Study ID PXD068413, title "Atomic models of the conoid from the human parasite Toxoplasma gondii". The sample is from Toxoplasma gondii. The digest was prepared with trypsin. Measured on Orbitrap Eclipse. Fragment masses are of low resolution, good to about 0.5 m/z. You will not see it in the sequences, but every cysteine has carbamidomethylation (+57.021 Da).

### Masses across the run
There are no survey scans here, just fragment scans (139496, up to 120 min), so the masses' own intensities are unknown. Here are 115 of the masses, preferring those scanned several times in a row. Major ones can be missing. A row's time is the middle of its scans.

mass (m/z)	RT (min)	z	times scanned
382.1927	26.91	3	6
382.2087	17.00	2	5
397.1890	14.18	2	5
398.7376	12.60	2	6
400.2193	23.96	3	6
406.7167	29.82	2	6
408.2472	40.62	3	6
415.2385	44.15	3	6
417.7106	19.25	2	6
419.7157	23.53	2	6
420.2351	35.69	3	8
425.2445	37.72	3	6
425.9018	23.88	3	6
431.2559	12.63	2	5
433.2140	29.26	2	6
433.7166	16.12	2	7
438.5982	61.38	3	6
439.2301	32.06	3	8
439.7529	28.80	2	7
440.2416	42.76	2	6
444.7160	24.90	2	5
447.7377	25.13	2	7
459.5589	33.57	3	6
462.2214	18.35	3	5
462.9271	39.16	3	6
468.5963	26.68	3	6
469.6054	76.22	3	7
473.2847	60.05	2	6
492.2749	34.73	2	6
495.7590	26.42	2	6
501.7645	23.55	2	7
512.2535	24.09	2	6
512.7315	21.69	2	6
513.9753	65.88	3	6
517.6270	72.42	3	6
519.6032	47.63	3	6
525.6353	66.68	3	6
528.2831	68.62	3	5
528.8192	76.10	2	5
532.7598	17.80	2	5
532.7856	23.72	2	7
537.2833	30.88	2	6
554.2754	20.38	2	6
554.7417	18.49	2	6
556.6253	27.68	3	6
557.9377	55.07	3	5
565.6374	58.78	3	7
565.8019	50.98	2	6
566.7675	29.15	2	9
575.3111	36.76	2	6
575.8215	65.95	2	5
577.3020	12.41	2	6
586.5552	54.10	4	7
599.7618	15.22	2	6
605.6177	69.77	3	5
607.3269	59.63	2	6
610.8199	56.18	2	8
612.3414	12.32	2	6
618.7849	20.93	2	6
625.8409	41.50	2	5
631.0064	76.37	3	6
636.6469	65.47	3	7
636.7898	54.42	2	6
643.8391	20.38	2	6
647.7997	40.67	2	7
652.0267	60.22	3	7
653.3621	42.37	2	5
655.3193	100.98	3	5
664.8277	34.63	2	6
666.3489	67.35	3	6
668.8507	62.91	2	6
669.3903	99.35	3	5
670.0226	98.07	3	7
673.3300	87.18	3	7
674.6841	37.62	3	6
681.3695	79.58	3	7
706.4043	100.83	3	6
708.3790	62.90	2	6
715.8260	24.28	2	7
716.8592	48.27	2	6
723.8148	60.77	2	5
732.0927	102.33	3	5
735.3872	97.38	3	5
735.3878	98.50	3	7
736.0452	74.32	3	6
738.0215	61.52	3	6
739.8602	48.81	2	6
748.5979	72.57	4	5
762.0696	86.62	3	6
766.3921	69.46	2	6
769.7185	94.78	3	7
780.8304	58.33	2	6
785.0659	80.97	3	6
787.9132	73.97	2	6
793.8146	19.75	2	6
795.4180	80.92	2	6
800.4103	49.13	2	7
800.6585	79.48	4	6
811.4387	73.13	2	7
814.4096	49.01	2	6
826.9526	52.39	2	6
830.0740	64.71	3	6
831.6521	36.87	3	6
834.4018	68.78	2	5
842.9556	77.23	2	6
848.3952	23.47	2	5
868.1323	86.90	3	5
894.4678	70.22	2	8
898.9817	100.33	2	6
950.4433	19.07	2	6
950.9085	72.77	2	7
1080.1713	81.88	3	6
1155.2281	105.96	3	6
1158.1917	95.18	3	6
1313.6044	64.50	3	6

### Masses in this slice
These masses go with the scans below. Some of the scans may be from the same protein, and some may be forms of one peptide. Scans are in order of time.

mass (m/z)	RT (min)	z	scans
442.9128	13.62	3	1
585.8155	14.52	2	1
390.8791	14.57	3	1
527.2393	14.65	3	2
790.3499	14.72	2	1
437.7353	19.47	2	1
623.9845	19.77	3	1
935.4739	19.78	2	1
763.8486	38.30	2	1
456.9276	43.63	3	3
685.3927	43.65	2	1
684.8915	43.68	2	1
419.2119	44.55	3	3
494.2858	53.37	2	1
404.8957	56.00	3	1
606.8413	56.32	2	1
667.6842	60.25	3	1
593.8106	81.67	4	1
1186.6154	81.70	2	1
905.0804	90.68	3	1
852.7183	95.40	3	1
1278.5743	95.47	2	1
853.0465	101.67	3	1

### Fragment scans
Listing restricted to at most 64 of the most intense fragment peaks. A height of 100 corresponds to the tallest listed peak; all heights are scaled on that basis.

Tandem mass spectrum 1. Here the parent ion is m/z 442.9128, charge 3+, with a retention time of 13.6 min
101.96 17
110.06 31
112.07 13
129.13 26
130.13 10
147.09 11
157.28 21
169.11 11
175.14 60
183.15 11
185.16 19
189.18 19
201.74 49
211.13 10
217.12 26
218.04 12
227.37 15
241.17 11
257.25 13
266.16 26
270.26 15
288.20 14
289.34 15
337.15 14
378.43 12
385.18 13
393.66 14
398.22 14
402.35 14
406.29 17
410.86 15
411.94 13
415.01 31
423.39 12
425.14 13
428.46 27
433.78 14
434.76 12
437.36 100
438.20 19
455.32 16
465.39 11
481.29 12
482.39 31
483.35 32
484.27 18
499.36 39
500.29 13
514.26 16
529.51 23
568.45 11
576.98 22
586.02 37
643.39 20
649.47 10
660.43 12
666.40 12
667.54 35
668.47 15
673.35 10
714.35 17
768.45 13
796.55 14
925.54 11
Proposed peptide: RLQTPAEEARR (confident)
From: G protein gamma domain-containing protein (TGRH88_005250, A0A7J6KFX7)
Fragment matches:
| m/z | ion |
|---|---|
| 129.13 | a1 |
| 175.14 | y1 |
| 201.74 | y3++ |
| 270.26 | b2 |
| 398.22 | b3 |
| 402.35 | y3 |
| 415.01 | y7++ |
| 437.36 | precursor-H2O+++ |
| 465.39 | y8++ |
| 481.29 | b4-H2O |
| 482.39 | b4-NH3 |
| 499.36 | b4 |
| 500.29 | b4 isotope |
| 529.51 | y9++ |
| 576.98 | b10++ or y10-H2O++ |
| 586.02 | y10++ |
| 660.43 | y5 |
| 667.54 | b6 |
| 668.47 | b6 isotope |
| 796.55 | b7 |
| 925.54 | b8 |

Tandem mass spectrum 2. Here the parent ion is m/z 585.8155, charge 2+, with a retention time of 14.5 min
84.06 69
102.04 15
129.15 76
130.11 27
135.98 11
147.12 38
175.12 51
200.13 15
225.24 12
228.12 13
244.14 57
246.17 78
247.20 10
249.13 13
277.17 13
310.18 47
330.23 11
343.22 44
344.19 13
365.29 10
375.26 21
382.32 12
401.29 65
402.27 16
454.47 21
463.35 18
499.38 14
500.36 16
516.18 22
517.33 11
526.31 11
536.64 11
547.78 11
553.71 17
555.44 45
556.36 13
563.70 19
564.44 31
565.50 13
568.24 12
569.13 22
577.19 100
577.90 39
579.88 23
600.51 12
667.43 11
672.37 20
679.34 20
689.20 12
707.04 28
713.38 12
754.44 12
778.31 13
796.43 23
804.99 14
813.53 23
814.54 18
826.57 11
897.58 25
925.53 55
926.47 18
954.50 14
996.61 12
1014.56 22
Against scan 1, the neutral mass is about 156.10 Da lighter. The peaks in common include scan 1's b4, b6, b7, b8 and y1. Shifted by that mass: that scan's y3 to 246.17 (y2 here).
Proposed peptide: RLQTPAEEAR (confident)
From: G protein gamma domain-containing protein (TGRH88_005250, A0A7J6KFX7)
Fragment matches:
| m/z | ion |
|---|---|
| 129.15 | a1 |
| 175.12 | y1 |
| 228.12 | y2-H2O |
| 246.17 | y2 |
| 375.26 | y3 |
| 499.38 | b4 |
| 577.19 | precursor-H2O++ |
| 667.43 | b6 |
| 672.37 | y6 |
| 796.43 | b7 |
| 925.53 | b8 |
| 926.47 | b8 isotope |
| 996.61 | b9 |
| 1014.56 | y9 |

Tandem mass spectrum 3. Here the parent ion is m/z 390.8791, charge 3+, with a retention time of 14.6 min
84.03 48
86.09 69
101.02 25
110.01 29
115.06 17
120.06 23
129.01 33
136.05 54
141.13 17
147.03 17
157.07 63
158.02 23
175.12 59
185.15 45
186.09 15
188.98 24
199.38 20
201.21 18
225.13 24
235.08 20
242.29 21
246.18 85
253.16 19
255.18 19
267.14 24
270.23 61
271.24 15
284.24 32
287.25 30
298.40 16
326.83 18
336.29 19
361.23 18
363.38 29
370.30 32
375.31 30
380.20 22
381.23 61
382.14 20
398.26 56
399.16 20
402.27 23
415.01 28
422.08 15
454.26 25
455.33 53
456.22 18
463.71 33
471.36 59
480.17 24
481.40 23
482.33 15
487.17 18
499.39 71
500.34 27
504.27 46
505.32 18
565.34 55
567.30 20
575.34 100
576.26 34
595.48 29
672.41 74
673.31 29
The same neutral mass as scan 2, in a different charge state and at about the same time. Shared peaks include that scan's y1, y2, y3 and y6.
Proposed peptide: RLQTPAEEAR (confident)
From: G protein gamma domain-containing protein (TGRH88_005250, A0A7J6KFX7)
Fragment matches:
| m/z | ion |
|---|---|
| 86.09 | L/I immonium |
| 175.12 | y1 |
| 246.18 | y2 |
| 270.23 | b2 |
| 370.30 | a3 |
| 375.31 | y3 |
| 398.26 | b3 |
| 399.16 | b3 isotope |
| 463.71 | b8++ |
| 504.27 | y4 |
| 505.32 | y4 isotope |
| 575.34 | y5 |
| 576.26 | y5 isotope |
| 672.41 | y6 |
| 673.31 | y6 isotope |

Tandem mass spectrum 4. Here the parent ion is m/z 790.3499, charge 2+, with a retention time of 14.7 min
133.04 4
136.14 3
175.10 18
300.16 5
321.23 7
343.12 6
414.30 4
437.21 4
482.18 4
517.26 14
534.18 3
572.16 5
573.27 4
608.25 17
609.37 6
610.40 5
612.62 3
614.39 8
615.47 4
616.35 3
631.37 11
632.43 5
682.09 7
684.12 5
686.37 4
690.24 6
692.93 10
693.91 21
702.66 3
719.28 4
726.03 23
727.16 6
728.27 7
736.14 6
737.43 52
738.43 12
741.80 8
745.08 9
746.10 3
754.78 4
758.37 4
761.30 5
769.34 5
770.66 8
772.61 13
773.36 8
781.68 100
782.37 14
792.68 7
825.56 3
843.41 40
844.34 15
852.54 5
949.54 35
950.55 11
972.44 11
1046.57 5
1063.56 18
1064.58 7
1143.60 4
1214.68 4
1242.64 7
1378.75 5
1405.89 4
Proposed peptide: EACRNPDEGNVYR (confident)
From: G protein gamma domain-containing protein (TGRH88_005250, A0A7J6KFX7)
Fragment matches:
| m/z | ion |
|---|---|
| 136.14 | Y immonium |
| 175.10 | y1 |
| 321.23 | y2-NH3 |
| 343.12 | b3-H2O |
| 437.21 | y3 |
| 517.26 | b4 |
| 608.25 | y5 |
| 609.37 | y5 isotope |
| 614.39 | b5-NH3 |
| 631.37 | b5 |
| 632.43 | b5 isotope |
| 726.03 | y12++ |
| 728.27 | b6 |
| 737.43 | y6 |
| 738.43 | y6 isotope |
| 781.68 | precursor-H2O++ |
| 843.41 | b7 |
| 844.34 | b7 isotope |
| 852.54 | y7 |
| 949.54 | y8 |
| 950.55 | y8 isotope |
| 972.44 | b8 |
| 1046.57 | y9-NH3 |
| 1063.56 | y9 |
| 1064.58 | y9 isotope |
| 1143.60 | b10 |
| 1242.64 | b11 |

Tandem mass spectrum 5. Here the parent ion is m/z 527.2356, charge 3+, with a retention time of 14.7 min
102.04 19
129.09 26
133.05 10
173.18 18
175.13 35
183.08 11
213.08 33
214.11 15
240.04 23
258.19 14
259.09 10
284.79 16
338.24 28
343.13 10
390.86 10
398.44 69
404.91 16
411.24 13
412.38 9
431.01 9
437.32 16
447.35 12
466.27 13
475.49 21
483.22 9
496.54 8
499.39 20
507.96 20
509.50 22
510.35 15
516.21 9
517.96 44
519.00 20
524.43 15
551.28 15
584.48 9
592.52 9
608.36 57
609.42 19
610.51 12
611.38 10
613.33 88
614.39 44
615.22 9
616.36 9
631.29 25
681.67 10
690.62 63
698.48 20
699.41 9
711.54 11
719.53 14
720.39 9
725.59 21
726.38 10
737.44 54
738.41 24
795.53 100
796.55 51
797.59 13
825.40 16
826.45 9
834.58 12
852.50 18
The same neutral mass as scan 4, in a different charge state and at about the same time. Shared peaks include that scan's b5, y1, y3, y5, y6 and y7.
Proposed peptide: EACRNPDEGNVYR (confident)
From: G protein gamma domain-containing protein (TGRH88_005250, A0A7J6KFX7)
Fragment matches:
| m/z | ion |
|---|---|
| 173.18 | a2 |
| 175.13 | y1 |
| 183.08 | b2-H2O |
| 338.24 | y2 |
| 343.13 | b3-H2O |
| 437.32 | y3 |
| 475.49 | y8++ |
| 551.28 | y4 |
| 608.36 | y5 |
| 609.42 | y5 isotope |
| 631.29 | b5 |
| 690.62 | y11++ |
| 737.44 | y6 |
| 738.41 | y6 isotope |
| 825.40 | b7-H2O |
| 826.45 | b7-H2O isotope |
| 852.50 | y7 |

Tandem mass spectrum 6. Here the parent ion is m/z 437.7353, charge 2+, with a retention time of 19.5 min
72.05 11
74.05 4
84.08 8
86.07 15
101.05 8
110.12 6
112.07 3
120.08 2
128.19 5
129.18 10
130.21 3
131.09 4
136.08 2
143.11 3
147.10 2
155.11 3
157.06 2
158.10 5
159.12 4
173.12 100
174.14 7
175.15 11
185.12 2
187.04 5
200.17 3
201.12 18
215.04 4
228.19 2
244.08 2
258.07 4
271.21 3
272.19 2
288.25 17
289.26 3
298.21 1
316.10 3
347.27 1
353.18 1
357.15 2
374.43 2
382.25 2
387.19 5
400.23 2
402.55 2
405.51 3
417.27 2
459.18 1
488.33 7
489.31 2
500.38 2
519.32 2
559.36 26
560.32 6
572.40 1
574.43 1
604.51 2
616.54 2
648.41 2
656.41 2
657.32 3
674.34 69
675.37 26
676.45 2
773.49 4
Proposed peptide: TVDAAELR (confident)
From: G protein gamma domain-containing protein (TGRH88_005250, A0A7J6KFX7)
Fragment matches:
| m/z | ion |
|---|---|
| 72.05 | V immonium |
| 74.05 | a1 |
| 86.07 | L/I immonium |
| 157.06 | y1-H2O |
| 158.10 | y1-NH3 |
| 173.12 | a2 |
| 175.15 | y1 |
| 201.12 | b2 |
| 288.25 | y2 |
| 316.10 | b3 |
| 387.19 | b4 |
| 417.27 | y3 |
| 488.33 | y4 |
| 489.31 | y4 isotope |
| 559.36 | y5 |
| 560.32 | y5 isotope |
| 657.32 | y6-NH3 |
| 674.34 | y6 |
| 675.37 | y6 isotope |
| 773.49 | y7 |

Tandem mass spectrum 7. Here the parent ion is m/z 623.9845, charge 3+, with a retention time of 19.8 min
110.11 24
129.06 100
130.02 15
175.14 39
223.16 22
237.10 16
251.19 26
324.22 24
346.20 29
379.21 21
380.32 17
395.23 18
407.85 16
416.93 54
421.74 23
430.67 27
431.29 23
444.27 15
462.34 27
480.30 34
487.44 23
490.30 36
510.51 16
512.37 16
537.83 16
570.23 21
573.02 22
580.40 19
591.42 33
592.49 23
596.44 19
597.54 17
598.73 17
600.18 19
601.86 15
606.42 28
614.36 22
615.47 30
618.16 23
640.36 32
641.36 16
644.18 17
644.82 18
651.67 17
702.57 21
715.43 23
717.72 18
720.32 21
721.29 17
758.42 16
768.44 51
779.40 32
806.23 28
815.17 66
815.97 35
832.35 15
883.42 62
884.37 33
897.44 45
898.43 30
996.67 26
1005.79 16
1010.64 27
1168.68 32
Proposed peptide: LKHSVHSALEQCTGFR (confident)
From: G protein gamma domain-containing protein (TGRH88_005250, A0A7J6KFX7)
Fragment matches:
| m/z | ion |
|---|---|
| 110.11 | H immonium |
| 175.14 | y1 |
| 379.21 | y3 or b3 |
| 395.23 | b7++ |
| 462.34 | y4-H2O |
| 480.30 | y4 |
| 487.44 | b9++ |
| 618.16 | precursor-H2O+++ |
| 640.36 | y5 |
| 641.36 | y5 isotope |
| 768.44 | y6 |
| 815.17 | y14++ |
| 897.44 | y7 |
| 898.43 | y7 isotope |
| 1010.64 | y8 |
| 1168.68 | y10 |

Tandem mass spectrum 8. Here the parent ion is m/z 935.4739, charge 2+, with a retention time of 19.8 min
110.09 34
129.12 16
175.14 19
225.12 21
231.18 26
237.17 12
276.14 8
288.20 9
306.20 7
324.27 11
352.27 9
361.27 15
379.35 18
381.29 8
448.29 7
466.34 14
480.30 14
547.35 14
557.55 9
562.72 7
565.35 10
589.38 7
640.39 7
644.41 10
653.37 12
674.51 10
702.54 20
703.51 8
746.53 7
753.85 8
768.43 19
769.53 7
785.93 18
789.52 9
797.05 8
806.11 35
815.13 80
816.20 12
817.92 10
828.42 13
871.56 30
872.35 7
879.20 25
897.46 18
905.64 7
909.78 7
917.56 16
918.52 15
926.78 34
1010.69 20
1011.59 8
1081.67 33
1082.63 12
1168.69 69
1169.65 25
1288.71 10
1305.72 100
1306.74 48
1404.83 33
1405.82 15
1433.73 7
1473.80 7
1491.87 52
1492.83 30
Same neutral mass as scan 7, at another charge and at about the same time. Recurring here: that scan's y1, y4, y5, y6, y7, y8, y10 and y14++.
Proposed peptide: LKHSVHSALEQCTGFR (confident)
From: G protein gamma domain-containing protein (TGRH88_005250, A0A7J6KFX7)
Fragment matches:
| m/z | ion |
|---|---|
| 110.09 | H immonium |
| 175.14 | y1 |
| 361.27 | b3-H2O or y3-H2O |
| 379.35 | y3 or b3 |
| 448.29 | b4-H2O |
| 466.34 | b4 |
| 480.30 | y4 |
| 547.35 | b5-H2O |
| 565.35 | b5 |
| 640.39 | y5 |
| 644.41 | y11-H2O++ |
| 653.37 | y11++ |
| 674.51 | a6 |
| 702.54 | b6 |
| 703.51 | b6 isotope |
| 768.43 | y6 |
| 769.53 | y6 isotope |
| 789.52 | b7 |
| 806.11 | y14-H2O++ |
| 815.13 | y14++ |
| 879.20 | y15++ |
| 897.46 | y7 |
| 926.78 | precursor-H2O++ |
| 1010.69 | y8 |
| 1011.59 | y8 isotope |
| 1081.67 | y9 |
| 1082.63 | y9 isotope |
| 1168.69 | y10 |
| 1169.65 | y10 isotope |
| 1288.71 | y11-NH3 |
| 1305.72 | y11 |
| 1306.74 | y11 isotope |
| 1404.83 | y12 |
| 1405.82 | y12 isotope |
| 1491.87 | y13 |
| 1492.83 | y13 isotope |

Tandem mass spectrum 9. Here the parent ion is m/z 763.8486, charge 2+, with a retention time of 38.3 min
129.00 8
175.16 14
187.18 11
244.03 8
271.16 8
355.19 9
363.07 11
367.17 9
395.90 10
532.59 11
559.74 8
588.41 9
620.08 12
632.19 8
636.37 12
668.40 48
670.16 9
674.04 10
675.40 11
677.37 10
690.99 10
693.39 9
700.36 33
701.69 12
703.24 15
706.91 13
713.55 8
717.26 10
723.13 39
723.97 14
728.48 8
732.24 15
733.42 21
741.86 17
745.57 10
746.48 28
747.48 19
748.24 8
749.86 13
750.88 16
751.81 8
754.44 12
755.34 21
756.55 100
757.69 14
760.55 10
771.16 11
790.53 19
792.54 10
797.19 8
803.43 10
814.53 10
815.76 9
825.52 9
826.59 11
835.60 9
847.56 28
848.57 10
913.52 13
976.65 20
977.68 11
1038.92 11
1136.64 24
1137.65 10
Proposed peptide: GEGFCETASTAVAAR (confident)
From: G protein gamma domain-containing protein (TGRH88_005250, A0A7J6KFX7)
Fragment matches:
| m/z | ion |
|---|---|
| 175.16 | y1 |
| 187.18 | b2 |
| 244.03 | b3 |
| 588.41 | y6 |
| 675.40 | y7 |
| 728.48 | y8-H2O |
| 746.48 | y8 |
| 847.56 | y9 |
| 848.57 | y9 isotope |
| 976.65 | y10 |
| 977.68 | y10 isotope |
| 1136.64 | y11 |
| 1137.65 | y11 isotope |

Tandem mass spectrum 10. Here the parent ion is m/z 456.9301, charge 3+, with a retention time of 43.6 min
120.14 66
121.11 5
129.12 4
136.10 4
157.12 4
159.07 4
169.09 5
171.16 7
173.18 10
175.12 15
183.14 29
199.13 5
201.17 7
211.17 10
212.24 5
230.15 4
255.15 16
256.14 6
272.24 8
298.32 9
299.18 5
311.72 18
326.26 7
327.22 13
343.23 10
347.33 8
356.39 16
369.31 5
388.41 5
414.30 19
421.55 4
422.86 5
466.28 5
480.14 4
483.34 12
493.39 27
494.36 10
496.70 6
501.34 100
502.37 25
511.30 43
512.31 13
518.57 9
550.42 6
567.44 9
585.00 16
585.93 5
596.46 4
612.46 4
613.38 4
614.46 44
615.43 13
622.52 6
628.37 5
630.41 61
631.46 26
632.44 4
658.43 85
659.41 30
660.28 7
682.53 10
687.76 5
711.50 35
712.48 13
Proposed peptide: RVAPSFPLSAAPR (confident)
From: G protein gamma domain-containing protein (TGRH88_005250, A0A7J6KFX7)
Fragment matches:
| m/z | ion |
|---|---|
| 120.14 | F immonium |
| 157.12 | y1-H2O |
| 175.12 | y1 |
| 255.15 | y2-NH3 |
| 272.24 | y2 |
| 326.26 | y3-NH3 |
| 327.22 | b3 |
| 343.23 | y3 |
| 347.33 | y7-H2O++ |
| 356.39 | y7++ |
| 414.30 | y4 |
| 483.34 | y5-H2O or a5 |
| 493.39 | b5-H2O |
| 501.34 | y5 |
| 502.37 | y5 isotope |
| 511.30 | b5 |
| 512.31 | b5 isotope |
| 614.46 | y6 |
| 615.43 | y6 isotope |
| 658.43 | b6 |
| 659.41 | b6 isotope |
| 711.50 | y7 |
| 712.48 | y7 isotope |

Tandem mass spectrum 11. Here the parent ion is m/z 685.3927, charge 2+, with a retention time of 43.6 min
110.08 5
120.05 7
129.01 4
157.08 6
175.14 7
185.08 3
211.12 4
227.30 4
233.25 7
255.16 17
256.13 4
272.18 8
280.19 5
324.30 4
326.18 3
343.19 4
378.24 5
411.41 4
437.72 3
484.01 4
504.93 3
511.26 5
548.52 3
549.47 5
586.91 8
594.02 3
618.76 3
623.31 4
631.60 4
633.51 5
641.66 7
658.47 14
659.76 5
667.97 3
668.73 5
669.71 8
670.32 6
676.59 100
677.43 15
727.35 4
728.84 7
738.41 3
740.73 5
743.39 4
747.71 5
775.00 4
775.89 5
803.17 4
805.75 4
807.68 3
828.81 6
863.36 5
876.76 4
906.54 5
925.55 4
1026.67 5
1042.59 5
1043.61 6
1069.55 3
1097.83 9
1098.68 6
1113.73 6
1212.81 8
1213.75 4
Proposed peptide: RVAPSFPLSAAPR selected as M+1 (confident)
From: G protein gamma domain-containing protein (TGRH88_005250, A0A7J6KFX7)
Fragment matches:
| m/z | ion |
|---|---|
| 120.05 | F immonium |
| 175.14 | y1 |
| 255.16 | y2-NH3 |
| 272.18 | y2 |
| 326.18 | y3-NH3 |
| 343.19 | y3 |
| 511.26 | b5 |
| 658.47 | b6 |
| 738.41 | b7-NH3 |
| 1026.67 | b10 |
| 1042.59 | y10 |
| 1097.83 | b11 |
| 1098.68 | b11 isotope |
| 1113.73 | y11 |
| 1212.81 | y12 |
| 1213.75 | y12 isotope |

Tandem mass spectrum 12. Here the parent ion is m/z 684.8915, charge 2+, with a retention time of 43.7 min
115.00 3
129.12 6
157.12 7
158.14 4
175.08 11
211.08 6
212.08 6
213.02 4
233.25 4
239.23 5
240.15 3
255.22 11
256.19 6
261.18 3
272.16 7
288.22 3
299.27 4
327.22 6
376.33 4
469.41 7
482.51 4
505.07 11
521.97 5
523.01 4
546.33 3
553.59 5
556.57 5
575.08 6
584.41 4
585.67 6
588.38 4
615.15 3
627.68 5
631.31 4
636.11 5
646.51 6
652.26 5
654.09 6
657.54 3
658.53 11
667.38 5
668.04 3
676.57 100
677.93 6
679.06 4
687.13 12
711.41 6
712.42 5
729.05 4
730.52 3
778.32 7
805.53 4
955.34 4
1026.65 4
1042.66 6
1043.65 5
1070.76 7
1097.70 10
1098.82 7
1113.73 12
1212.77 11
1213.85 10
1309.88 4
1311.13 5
Same neutral mass as scan 10, at another charge and at about the same time. Recurring here: that scan's b3, b6, y1, y2 and y7.
Proposed peptide: RVAPSFPLSAAPR (confident)
From: G protein gamma domain-containing protein (TGRH88_005250, A0A7J6KFX7)
Fragment matches:
| m/z | ion |
|---|---|
| 129.12 | a1 |
| 157.12 | y1-H2O |
| 175.08 | y1 |
| 239.23 | b2-NH3 |
| 255.22 | y2-NH3 |
| 272.16 | y2 |
| 299.27 | a3 |
| 327.22 | b3 |
| 505.07 | b10-H2O++ |
| 521.97 | y10++ |
| 658.53 | b6 |
| 711.41 | y7 |
| 1026.65 | b10 |
| 1042.66 | y10 |
| 1097.70 | b11 |
| 1098.82 | b11 isotope |
| 1113.73 | y11 |
| 1212.77 | y12 |
| 1213.85 | y12 isotope |

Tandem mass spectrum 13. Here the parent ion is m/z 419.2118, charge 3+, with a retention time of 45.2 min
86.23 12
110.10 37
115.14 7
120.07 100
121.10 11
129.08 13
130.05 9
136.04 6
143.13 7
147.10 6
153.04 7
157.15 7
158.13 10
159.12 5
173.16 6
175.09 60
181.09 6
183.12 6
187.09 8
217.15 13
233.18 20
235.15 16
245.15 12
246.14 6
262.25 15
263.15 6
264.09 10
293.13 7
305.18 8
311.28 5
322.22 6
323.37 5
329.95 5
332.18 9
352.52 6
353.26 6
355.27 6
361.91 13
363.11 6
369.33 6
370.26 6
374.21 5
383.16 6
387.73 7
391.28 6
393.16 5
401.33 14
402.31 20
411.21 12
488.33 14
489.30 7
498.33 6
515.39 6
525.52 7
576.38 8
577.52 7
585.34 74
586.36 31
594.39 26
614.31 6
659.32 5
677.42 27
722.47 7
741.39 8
Proposed peptide: FLSWHPPESR (confident)
From: G protein gamma domain-containing protein (TGRH88_005250, A0A7J6KFX7)
Fragment matches:
| m/z | ion |
|---|---|
| 86.23 | L/I immonium |
| 110.10 | H immonium |
| 120.07 | F immonium |
| 158.13 | y1-NH3 |
| 175.09 | y1 |
| 233.18 | a2 |
| 262.25 | y2 |
| 361.91 | y6++ |
| 391.28 | y3 |
| 488.33 | y4 |
| 585.34 | y5 |
| 586.36 | y5 isotope |
| 722.47 | y6 |

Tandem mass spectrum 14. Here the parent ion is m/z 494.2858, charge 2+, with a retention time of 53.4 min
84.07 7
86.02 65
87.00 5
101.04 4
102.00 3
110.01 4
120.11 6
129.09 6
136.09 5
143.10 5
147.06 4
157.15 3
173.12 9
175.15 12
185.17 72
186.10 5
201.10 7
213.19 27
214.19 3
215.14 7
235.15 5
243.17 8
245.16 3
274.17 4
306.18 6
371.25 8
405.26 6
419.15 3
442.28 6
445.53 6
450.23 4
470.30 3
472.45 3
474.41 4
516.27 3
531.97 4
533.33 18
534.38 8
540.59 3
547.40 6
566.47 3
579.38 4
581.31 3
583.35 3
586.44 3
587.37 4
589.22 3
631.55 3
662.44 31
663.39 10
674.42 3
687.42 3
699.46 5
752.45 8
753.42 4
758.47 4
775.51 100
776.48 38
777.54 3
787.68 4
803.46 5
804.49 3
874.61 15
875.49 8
Proposed peptide: LVLEQVMR (confident)
From: G protein gamma domain-containing protein (TGRH88_005250, A0A7J6KFX7)
Fragment matches:
| m/z | ion |
|---|---|
| 157.15 | y1-H2O |
| 175.15 | y1 |
| 185.17 | a2 |
| 213.19 | b2 |
| 306.18 | y2 |
| 405.26 | y3 |
| 516.27 | y4-NH3 |
| 533.33 | y4 |
| 534.38 | y4 isotope |
| 583.35 | b5 |
| 662.44 | y5 |
| 663.39 | y5 isotope |
| 758.47 | y6-NH3 |
| 775.51 | y6 |
| 776.48 | y6 isotope |
| 874.61 | y7 |
| 875.49 | y7 isotope |

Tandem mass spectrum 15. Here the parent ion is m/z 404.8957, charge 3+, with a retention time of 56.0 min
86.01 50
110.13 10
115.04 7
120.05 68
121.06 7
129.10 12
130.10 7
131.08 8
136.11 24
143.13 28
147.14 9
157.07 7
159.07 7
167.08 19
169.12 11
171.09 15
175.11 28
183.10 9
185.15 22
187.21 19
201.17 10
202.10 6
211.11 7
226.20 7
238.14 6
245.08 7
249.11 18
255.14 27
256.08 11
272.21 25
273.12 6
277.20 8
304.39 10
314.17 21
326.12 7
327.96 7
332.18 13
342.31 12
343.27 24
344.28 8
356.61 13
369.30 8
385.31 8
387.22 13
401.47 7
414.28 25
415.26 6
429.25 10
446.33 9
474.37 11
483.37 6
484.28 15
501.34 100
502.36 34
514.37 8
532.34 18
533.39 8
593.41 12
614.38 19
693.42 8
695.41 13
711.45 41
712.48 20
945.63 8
Compared with scan 12, the neutral mass is about 156.10 Da lighter. The peaks in common include scan 12's y1, y2 and y7. Moved by the same mass: scan 12's b3 to 171.09 (b2 here).
Proposed peptide: VAPSFPLSAAPR (confident)
From: G protein gamma domain-containing protein (TGRH88_005250, A0A7J6KFX7)
Fragment matches:
| m/z | ion |
|---|---|
| 86.01 | L/I immonium |
| 120.05 | F immonium |
| 143.13 | a2 |
| 157.07 | y1-H2O |
| 171.09 | b2 |
| 175.11 | y1 |
| 255.14 | y2-NH3 |
| 272.21 | y2 |
| 343.27 | y3 |
| 356.61 | b7++ or y7++ |
| 414.28 | y4 |
| 415.26 | y4 isotope |
| 483.37 | y5-H2O |
| 484.28 | b5-H2O or y5-NH3 |
| 501.34 | y5 |
| 614.38 | y6 |
| 693.42 | y7-H2O |
| 711.45 | y7 |
| 945.63 | y9 |

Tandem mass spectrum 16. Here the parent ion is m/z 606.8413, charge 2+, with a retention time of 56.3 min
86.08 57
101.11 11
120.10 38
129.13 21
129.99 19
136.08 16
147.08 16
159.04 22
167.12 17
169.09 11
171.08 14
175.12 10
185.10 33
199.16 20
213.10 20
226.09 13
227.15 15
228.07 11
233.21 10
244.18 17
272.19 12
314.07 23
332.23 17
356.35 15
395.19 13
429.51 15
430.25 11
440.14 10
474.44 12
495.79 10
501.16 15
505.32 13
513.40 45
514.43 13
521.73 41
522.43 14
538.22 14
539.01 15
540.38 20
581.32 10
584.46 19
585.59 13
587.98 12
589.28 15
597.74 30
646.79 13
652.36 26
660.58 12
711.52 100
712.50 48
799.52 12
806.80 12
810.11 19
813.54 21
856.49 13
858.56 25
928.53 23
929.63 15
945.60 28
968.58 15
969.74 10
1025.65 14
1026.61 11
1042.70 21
The same neutral mass as scan 15, at another charge and at about the same time. Recurring here: that scan's b2, y1, y2, y7 and y9.
Proposed peptide: VAPSFPLSAAPR (confident)
From: G protein gamma domain-containing protein (TGRH88_005250, A0A7J6KFX7)
Fragment matches:
| m/z | ion |
|---|---|
| 86.08 | L/I immonium |
| 120.10 | F immonium |
| 171.08 | b2 |
| 175.12 | y1 |
| 272.19 | y2 |
| 356.35 | y7++ |
| 474.44 | a5 |
| 521.73 | y10++ |
| 581.32 | b6-H2O |
| 597.74 | precursor-H2O++ |
| 711.52 | y7 |
| 799.52 | b8 |
| 858.56 | y8 |
| 928.53 | y9-NH3 |
| 929.63 | y9-NH3 isotope |
| 945.60 | y9 |
| 1025.65 | y10-NH3 |
| 1026.61 | y10-NH3 isotope |
| 1042.70 | y10 |

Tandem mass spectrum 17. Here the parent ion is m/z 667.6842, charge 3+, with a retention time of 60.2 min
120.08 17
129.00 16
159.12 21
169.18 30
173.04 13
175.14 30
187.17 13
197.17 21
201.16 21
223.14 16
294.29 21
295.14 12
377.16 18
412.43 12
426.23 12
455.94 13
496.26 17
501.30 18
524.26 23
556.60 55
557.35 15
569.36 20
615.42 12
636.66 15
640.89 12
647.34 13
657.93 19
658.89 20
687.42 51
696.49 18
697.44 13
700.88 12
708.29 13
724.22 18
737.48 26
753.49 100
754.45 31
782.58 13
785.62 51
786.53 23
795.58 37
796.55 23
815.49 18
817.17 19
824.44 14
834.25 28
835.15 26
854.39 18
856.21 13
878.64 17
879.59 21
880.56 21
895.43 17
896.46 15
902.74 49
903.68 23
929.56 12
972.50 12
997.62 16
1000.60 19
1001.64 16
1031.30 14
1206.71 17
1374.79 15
Proposed peptide: VPPVFSPAPITAAPCPSHR (confident)
From: G protein gamma domain-containing protein (TGRH88_005250, A0A7J6KFX7)
Fragment matches:
| m/z | ion |
|---|---|
| 120.08 | F immonium |
| 169.18 | a2 |
| 175.14 | y1 |
| 197.17 | b2 |
| 294.29 | b3 |
| 496.26 | y4 |
| 687.42 | y13++ |
| 696.49 | a7 |
| 753.49 | y6 or b15++ |
| 795.58 | b8 |
| 796.55 | b8 isotope |
| 824.44 | y7 |
| 854.39 | y16++ |
| 895.43 | y8 |
| 902.74 | y17++ |
| 1206.71 | y11 |
| 1374.79 | y13 |

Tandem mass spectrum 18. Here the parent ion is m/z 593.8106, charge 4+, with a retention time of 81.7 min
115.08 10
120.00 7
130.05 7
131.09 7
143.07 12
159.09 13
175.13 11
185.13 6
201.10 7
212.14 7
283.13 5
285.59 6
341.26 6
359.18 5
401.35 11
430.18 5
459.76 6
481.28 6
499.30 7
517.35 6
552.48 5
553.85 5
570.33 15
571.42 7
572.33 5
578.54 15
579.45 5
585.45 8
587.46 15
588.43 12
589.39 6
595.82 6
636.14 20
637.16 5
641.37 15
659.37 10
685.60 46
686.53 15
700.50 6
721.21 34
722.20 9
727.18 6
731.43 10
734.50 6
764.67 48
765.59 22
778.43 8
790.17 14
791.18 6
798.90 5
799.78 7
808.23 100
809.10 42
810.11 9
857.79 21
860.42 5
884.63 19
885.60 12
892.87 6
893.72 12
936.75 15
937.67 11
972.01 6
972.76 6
Proposed peptide: AASAEASAVSSAVDRDPSLWLLR (confident)
From: G protein gamma domain-containing protein (TGRH88_005250, A0A7J6KFX7)
Fragment matches:
| m/z | ion |
|---|---|
| 115.08 | a2 |
| 143.07 | b2 |
| 159.09 | W immonium |
| 175.13 | y1 |
| 212.14 | b3-H2O |
| 283.13 | b4-H2O |
| 401.35 | y3 |
| 430.18 | b5 |
| 570.33 | b7-H2O |
| 571.42 | b7-H2O isotope |
| 578.54 | y9++ |
| 587.46 | y4 |
| 636.14 | y10++ |
| 641.37 | b8-H2O |
| 659.37 | b8 |
| 685.60 | y11++ |
| 700.50 | y5 |
| 721.21 | y12++ |
| 764.67 | y13++ |
| 808.23 | y14++ |
| 857.79 | y15++ |
| 884.63 | y7 |
| 885.60 | y7 isotope |
| 893.72 | b19++ |
| 936.75 | y17++ |
| 972.01 | y18++ |

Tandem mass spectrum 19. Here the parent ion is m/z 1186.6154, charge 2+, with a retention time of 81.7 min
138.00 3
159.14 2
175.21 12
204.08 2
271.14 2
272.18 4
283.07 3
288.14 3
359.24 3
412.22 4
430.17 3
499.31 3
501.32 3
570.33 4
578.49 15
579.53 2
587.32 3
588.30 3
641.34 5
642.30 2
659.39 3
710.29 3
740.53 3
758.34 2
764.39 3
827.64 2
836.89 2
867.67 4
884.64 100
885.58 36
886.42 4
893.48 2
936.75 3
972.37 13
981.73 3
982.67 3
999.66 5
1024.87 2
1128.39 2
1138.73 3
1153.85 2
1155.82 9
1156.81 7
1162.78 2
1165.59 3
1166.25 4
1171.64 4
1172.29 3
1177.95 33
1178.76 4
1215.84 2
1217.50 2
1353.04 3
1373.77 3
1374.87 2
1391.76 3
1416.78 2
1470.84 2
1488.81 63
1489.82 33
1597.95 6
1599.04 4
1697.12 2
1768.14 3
Same neutral mass as scan 18, at another charge and at about the same time. Recurring here: that scan's b5, b8, y1, y4, y7, y17++ and y18++.
Proposed peptide: AASAEASAVSSAVDRDPSLWLLR (confident)
From: G protein gamma domain-containing protein (TGRH88_005250, A0A7J6KFX7)
Fragment matches:
| m/z | ion |
|---|---|
| 159.14 | W immonium |
| 175.21 | y1 |
| 288.14 | y2 |
| 412.22 | b5-H2O |
| 430.17 | b5 |
| 501.32 | b6 |
| 570.33 | b7-H2O |
| 587.32 | y4 |
| 588.30 | b7 |
| 641.34 | b8-H2O |
| 642.30 | b8-H2O isotope |
| 659.39 | b8 |
| 740.53 | b9-H2O |
| 758.34 | b9 |
| 867.67 | y7-NH3 |
| 884.64 | y7 |
| 885.58 | y7 isotope |
| 936.75 | y17++ |
| 972.37 | y18++ |
| 981.73 | y8-H2O |
| 982.67 | y8-NH3 |
| 999.66 | y8 |
| 1138.73 | y9-NH3 |
| 1155.82 | y9 |
| 1156.81 | y9 isotope |
| 1177.95 | precursor-H2O++ |
| 1373.77 | b15 |
| 1374.87 | b15 isotope |
| 1470.84 | b16-H2O |
| 1488.81 | b16 |
| 1489.82 | b16 isotope |
| 1597.95 | y14-NH3 |
| 1599.04 | y14-NH3 isotope |

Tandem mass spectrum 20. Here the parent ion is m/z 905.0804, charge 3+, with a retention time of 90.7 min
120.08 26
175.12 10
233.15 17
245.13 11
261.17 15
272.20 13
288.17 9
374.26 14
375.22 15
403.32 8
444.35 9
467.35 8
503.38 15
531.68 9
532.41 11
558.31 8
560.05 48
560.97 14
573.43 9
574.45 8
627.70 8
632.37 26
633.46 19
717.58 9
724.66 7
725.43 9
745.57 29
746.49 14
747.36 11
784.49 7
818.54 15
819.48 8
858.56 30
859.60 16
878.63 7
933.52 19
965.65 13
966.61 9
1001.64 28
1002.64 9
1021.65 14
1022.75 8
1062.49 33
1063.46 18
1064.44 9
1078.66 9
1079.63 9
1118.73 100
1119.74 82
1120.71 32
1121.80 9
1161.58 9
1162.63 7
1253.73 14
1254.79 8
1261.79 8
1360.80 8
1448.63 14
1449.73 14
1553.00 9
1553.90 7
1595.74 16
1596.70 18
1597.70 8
Proposed peptide: RN(+0.98)GDESSADEVDDGFPYLLEQSIR (confident)
From: G protein gamma domain-containing protein (TGRH88_005250, A0A7J6KFX7)
Fragment matches:
| m/z | ion |
|---|---|
| 120.08 | F immonium |
| 175.12 | y1 |
| 272.20 | b2 |
| 288.17 | y2 |
| 374.26 | b7++ |
| 375.22 | y3 |
| 444.35 | b4 |
| 467.35 | b9++ |
| 503.38 | y4 |
| 560.05 | y9++ |
| 573.43 | b5 |
| 632.37 | y5 or a6 |
| 745.57 | y6 |
| 746.49 | y6 isotope |
| 818.54 | b8 |
| 819.48 | b8 isotope |
| 858.56 | y7 |
| 859.60 | y7 isotope |
| 933.52 | b9 |
| 1021.65 | y8 |
| 1022.75 | y8 isotope |
| 1062.49 | b10 |
| 1063.46 | b10 isotope |
| 1118.73 | y9 |
| 1119.74 | y9 isotope |
| 1161.58 | b11 |
| 1162.63 | b11 isotope |
| 1448.63 | b14 |
| 1449.73 | b14 isotope |
| 1595.74 | b15 |
| 1596.70 | b15 isotope |

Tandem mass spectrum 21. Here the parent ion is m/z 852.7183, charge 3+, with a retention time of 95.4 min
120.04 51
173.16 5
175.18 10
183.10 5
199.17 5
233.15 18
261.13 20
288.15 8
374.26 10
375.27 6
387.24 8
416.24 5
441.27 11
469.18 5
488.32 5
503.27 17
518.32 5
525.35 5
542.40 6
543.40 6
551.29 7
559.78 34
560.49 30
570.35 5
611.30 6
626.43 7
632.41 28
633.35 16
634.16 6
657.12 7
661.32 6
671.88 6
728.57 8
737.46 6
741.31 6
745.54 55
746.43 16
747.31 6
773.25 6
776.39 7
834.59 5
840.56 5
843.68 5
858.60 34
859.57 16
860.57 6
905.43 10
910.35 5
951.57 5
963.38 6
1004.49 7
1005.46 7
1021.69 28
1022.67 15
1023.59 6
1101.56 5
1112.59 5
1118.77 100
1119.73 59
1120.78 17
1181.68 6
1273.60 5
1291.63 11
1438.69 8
Against scan 20, this peptide measures about 157.09 Da lighter. The peaks in common include scan 20's y1, y2, y6, y7, y8 and y9. Moved by the same mass: scan 20's b5 to 416.24 (b4 here), b8 to 661.32 (b7 here), b9 to 776.39 (b8 here), b10 to 905.43 (b9 here), b11 to 1004.49 (b10 here).
Proposed peptide: NGDESSADEVDDGFPYLLEQSIR (confident)
From: G protein gamma domain-containing protein (TGRH88_005250, A0A7J6KFX7)
Fragment matches:
| m/z | ion |
|---|---|
| 120.04 | F immonium |
| 175.18 | y1 |
| 288.15 | y2 |
| 416.24 | b4 |
| 503.27 | b5 |
| 551.29 | b11-H2O++ |
| 560.49 | b11++ |
| 632.41 | y5 |
| 661.32 | b7 |
| 728.57 | y6-NH3 |
| 745.54 | y6 |
| 746.43 | y6 isotope |
| 776.39 | b8 |
| 840.56 | y7-H2O |
| 858.60 | y7 |
| 859.57 | y7 isotope |
| 905.43 | b9 |
| 1004.49 | b10 |
| 1021.69 | y8 |
| 1022.67 | y8 isotope |
| 1118.77 | y9 |
| 1119.73 | y9 isotope |
| 1273.60 | b13-H2O |
| 1291.63 | b13 |
| 1438.69 | b14 |

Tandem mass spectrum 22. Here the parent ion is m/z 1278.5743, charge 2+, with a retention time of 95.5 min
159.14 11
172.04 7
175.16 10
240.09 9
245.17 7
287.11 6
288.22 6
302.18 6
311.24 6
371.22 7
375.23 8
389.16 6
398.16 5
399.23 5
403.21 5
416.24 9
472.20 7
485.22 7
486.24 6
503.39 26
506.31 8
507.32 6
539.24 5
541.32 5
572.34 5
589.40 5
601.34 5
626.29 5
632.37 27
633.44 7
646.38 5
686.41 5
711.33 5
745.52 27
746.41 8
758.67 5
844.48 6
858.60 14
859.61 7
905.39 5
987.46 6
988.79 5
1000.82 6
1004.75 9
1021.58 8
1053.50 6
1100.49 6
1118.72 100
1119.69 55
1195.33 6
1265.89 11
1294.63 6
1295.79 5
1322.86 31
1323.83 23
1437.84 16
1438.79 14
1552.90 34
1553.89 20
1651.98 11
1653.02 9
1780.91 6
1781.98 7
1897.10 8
Same neutral mass as scan 21, at another charge and at about the same time. Recurring here: scan 21's b4, b9, y1, y5, y6, y7, y8 and y9.
Proposed peptide: NGDESSADEVDDGFPYLLEQSIR (confident)
From: G protein gamma domain-containing protein (TGRH88_005250, A0A7J6KFX7)
Fragment matches:
| m/z | ion |
|---|---|
| 172.04 | b2 |
| 175.16 | y1 |
| 287.11 | b3 |
| 375.23 | y3 |
| 398.16 | b4-H2O |
| 416.24 | b4 |
| 485.22 | b5-H2O |
| 503.39 | y4 or b5 |
| 572.34 | b6-H2O |
| 632.37 | y5 |
| 745.52 | y6 |
| 746.41 | y6 isotope |
| 858.60 | y7 |
| 859.61 | y7 isotope |
| 905.39 | b9 |
| 987.46 | b10-NH3 |
| 1004.75 | y8-NH3 or b10 |
| 1021.58 | y8 |
| 1118.72 | y9 |
| 1119.69 | y9 isotope |
| 1265.89 | y10 |
| 1322.86 | y11 |
| 1323.83 | y11 isotope |
| 1437.84 | y12 |
| 1438.79 | y12 isotope |
| 1552.90 | y13 |
| 1553.89 | y13 isotope |
| 1651.98 | y14 |
| 1653.02 | y14 isotope |
| 1780.91 | y15 |
| 1781.98 | y15 isotope |

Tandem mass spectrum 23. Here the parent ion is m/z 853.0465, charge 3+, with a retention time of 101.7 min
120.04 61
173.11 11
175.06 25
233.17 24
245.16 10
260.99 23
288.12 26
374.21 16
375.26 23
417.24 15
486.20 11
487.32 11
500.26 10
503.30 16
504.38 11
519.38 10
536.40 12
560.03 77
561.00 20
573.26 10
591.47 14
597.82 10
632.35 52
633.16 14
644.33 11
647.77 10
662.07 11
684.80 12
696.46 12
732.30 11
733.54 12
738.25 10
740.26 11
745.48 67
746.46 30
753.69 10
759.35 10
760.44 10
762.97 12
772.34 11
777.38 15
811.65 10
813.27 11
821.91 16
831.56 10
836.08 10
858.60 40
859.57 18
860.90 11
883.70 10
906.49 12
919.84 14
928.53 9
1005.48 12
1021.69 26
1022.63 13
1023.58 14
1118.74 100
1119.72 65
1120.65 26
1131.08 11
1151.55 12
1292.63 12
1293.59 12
Compared with scan 22, this peptide measures about 0.98 Da heavier. The peaks in common include scan 22's y1, y3, y5, y6, y7, y8 and y9.
Proposed peptide: N(+0.98)GDESSADEVDDGFPYLLEQSIR (confident)
From: G protein gamma domain-containing protein (TGRH88_005250, A0A7J6KFX7)
Fragment matches:
| m/z | ion |
|---|---|
| 120.04 | F immonium |
| 173.11 | b2 |
| 175.06 | y1 |
| 288.12 | b3 or y2 |
| 375.26 | y3 |
| 417.24 | b4 |
| 486.20 | b5-H2O or y4-NH3 |
| 503.30 | y4 |
| 560.03 | y9++ |
| 573.26 | b6-H2O |
| 632.35 | y5 |
| 633.16 | y5 isotope |
| 644.33 | b7-H2O |
| 662.07 | y11++ |
| 745.48 | y6 |
| 746.46 | y6 isotope |
| 759.35 | b8-H2O |
| 777.38 | b8 |
| 858.60 | y7 |
| 859.57 | y7 isotope |
| 906.49 | b9 |
| 1005.48 | b10 |
| 1021.69 | y8 |
| 1022.63 | y8 isotope |
| 1118.74 | y9 |
| 1119.72 | y9 isotope |
| 1292.63 | b13 |
| 1293.59 | b13 isotope |

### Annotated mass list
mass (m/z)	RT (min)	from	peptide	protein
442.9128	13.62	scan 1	RLQTPAEEARR	G protein gamma domain-containing protein (A0A7J6KFX7)
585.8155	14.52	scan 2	RLQTPAEEAR	G protein gamma domain-containing protein (A0A7J6KFX7)
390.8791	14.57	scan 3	RLQTPAEEAR	G protein gamma domain-containing protein (A0A7J6KFX7)
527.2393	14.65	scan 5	EACRNPDEGNVYR	G protein gamma domain-containing protein (A0A7J6KFX7)
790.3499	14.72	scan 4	EACRNPDEGNVYR	G protein gamma domain-containing protein (A0A7J6KFX7)
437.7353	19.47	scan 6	TVDAAELR	G protein gamma domain-containing protein (A0A7J6KFX7)
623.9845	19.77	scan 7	LKHSVHSALEQCTGFR	G protein gamma domain-containing protein (A0A7J6KFX7)
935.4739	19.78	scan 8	LKHSVHSALEQCTGFR	G protein gamma domain-containing protein (A0A7J6KFX7)
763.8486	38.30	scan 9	GEGFCETASTAVAAR	G protein gamma domain-containing protein (A0A7J6KFX7)
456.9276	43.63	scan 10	RVAPSFPLSAAPR	G protein gamma domain-containing protein (A0A7J6KFX7)
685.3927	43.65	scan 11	RVAPSFPLSAAPR selected as M+1	G protein gamma domain-containing protein (A0A7J6KFX7)
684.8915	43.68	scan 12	RVAPSFPLSAAPR	G protein gamma domain-containing protein (A0A7J6KFX7)
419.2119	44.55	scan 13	FLSWHPPESR	G protein gamma domain-containing protein (A0A7J6KFX7)
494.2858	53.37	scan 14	LVLEQVMR	G protein gamma domain-containing protein (A0A7J6KFX7)
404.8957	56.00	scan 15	VAPSFPLSAAPR	G protein gamma domain-containing protein (A0A7J6KFX7)
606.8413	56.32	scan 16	VAPSFPLSAAPR	G protein gamma domain-containing protein (A0A7J6KFX7)
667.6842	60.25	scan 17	VPPVFSPAPITAAPCPSHR	G protein gamma domain-containing protein (A0A7J6KFX7)
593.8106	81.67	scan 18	AASAEASAVSSAVDRDPSLWLLR	G protein gamma domain-containing protein (A0A7J6KFX7)
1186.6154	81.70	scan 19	AASAEASAVSSAVDRDPSLWLLR	G protein gamma domain-containing protein (A0A7J6KFX7)
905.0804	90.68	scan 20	RN(+0.98)GDESSADEVDDGFPYLLEQSIR	G protein gamma domain-containing protein (A0A7J6KFX7)
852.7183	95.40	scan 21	NGDESSADEVDDGFPYLLEQSIR	G protein gamma domain-containing protein (A0A7J6KFX7)
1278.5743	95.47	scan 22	NGDESSADEVDDGFPYLLEQSIR	G protein gamma domain-containing protein (A0A7J6KFX7)
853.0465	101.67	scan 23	N(+0.98)GDESSADEVDDGFPYLLEQSIR	G protein gamma domain-containing protein (A0A7J6KFX7)

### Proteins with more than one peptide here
- Scans 1, 2, 3, 4, 5, 6, 7, 8, 9, 10, 11, 12, 13, 14, 15, 16, 17, 18, 19, 20, 21, 22 and 23: 14 peptides of G protein gamma domain-containing protein (TGRH88_005250, A0A7J6KFX7). These scans cover residues 216-234, 277-291, 361-392, 442-519 and 542-557 of its 3402 residues.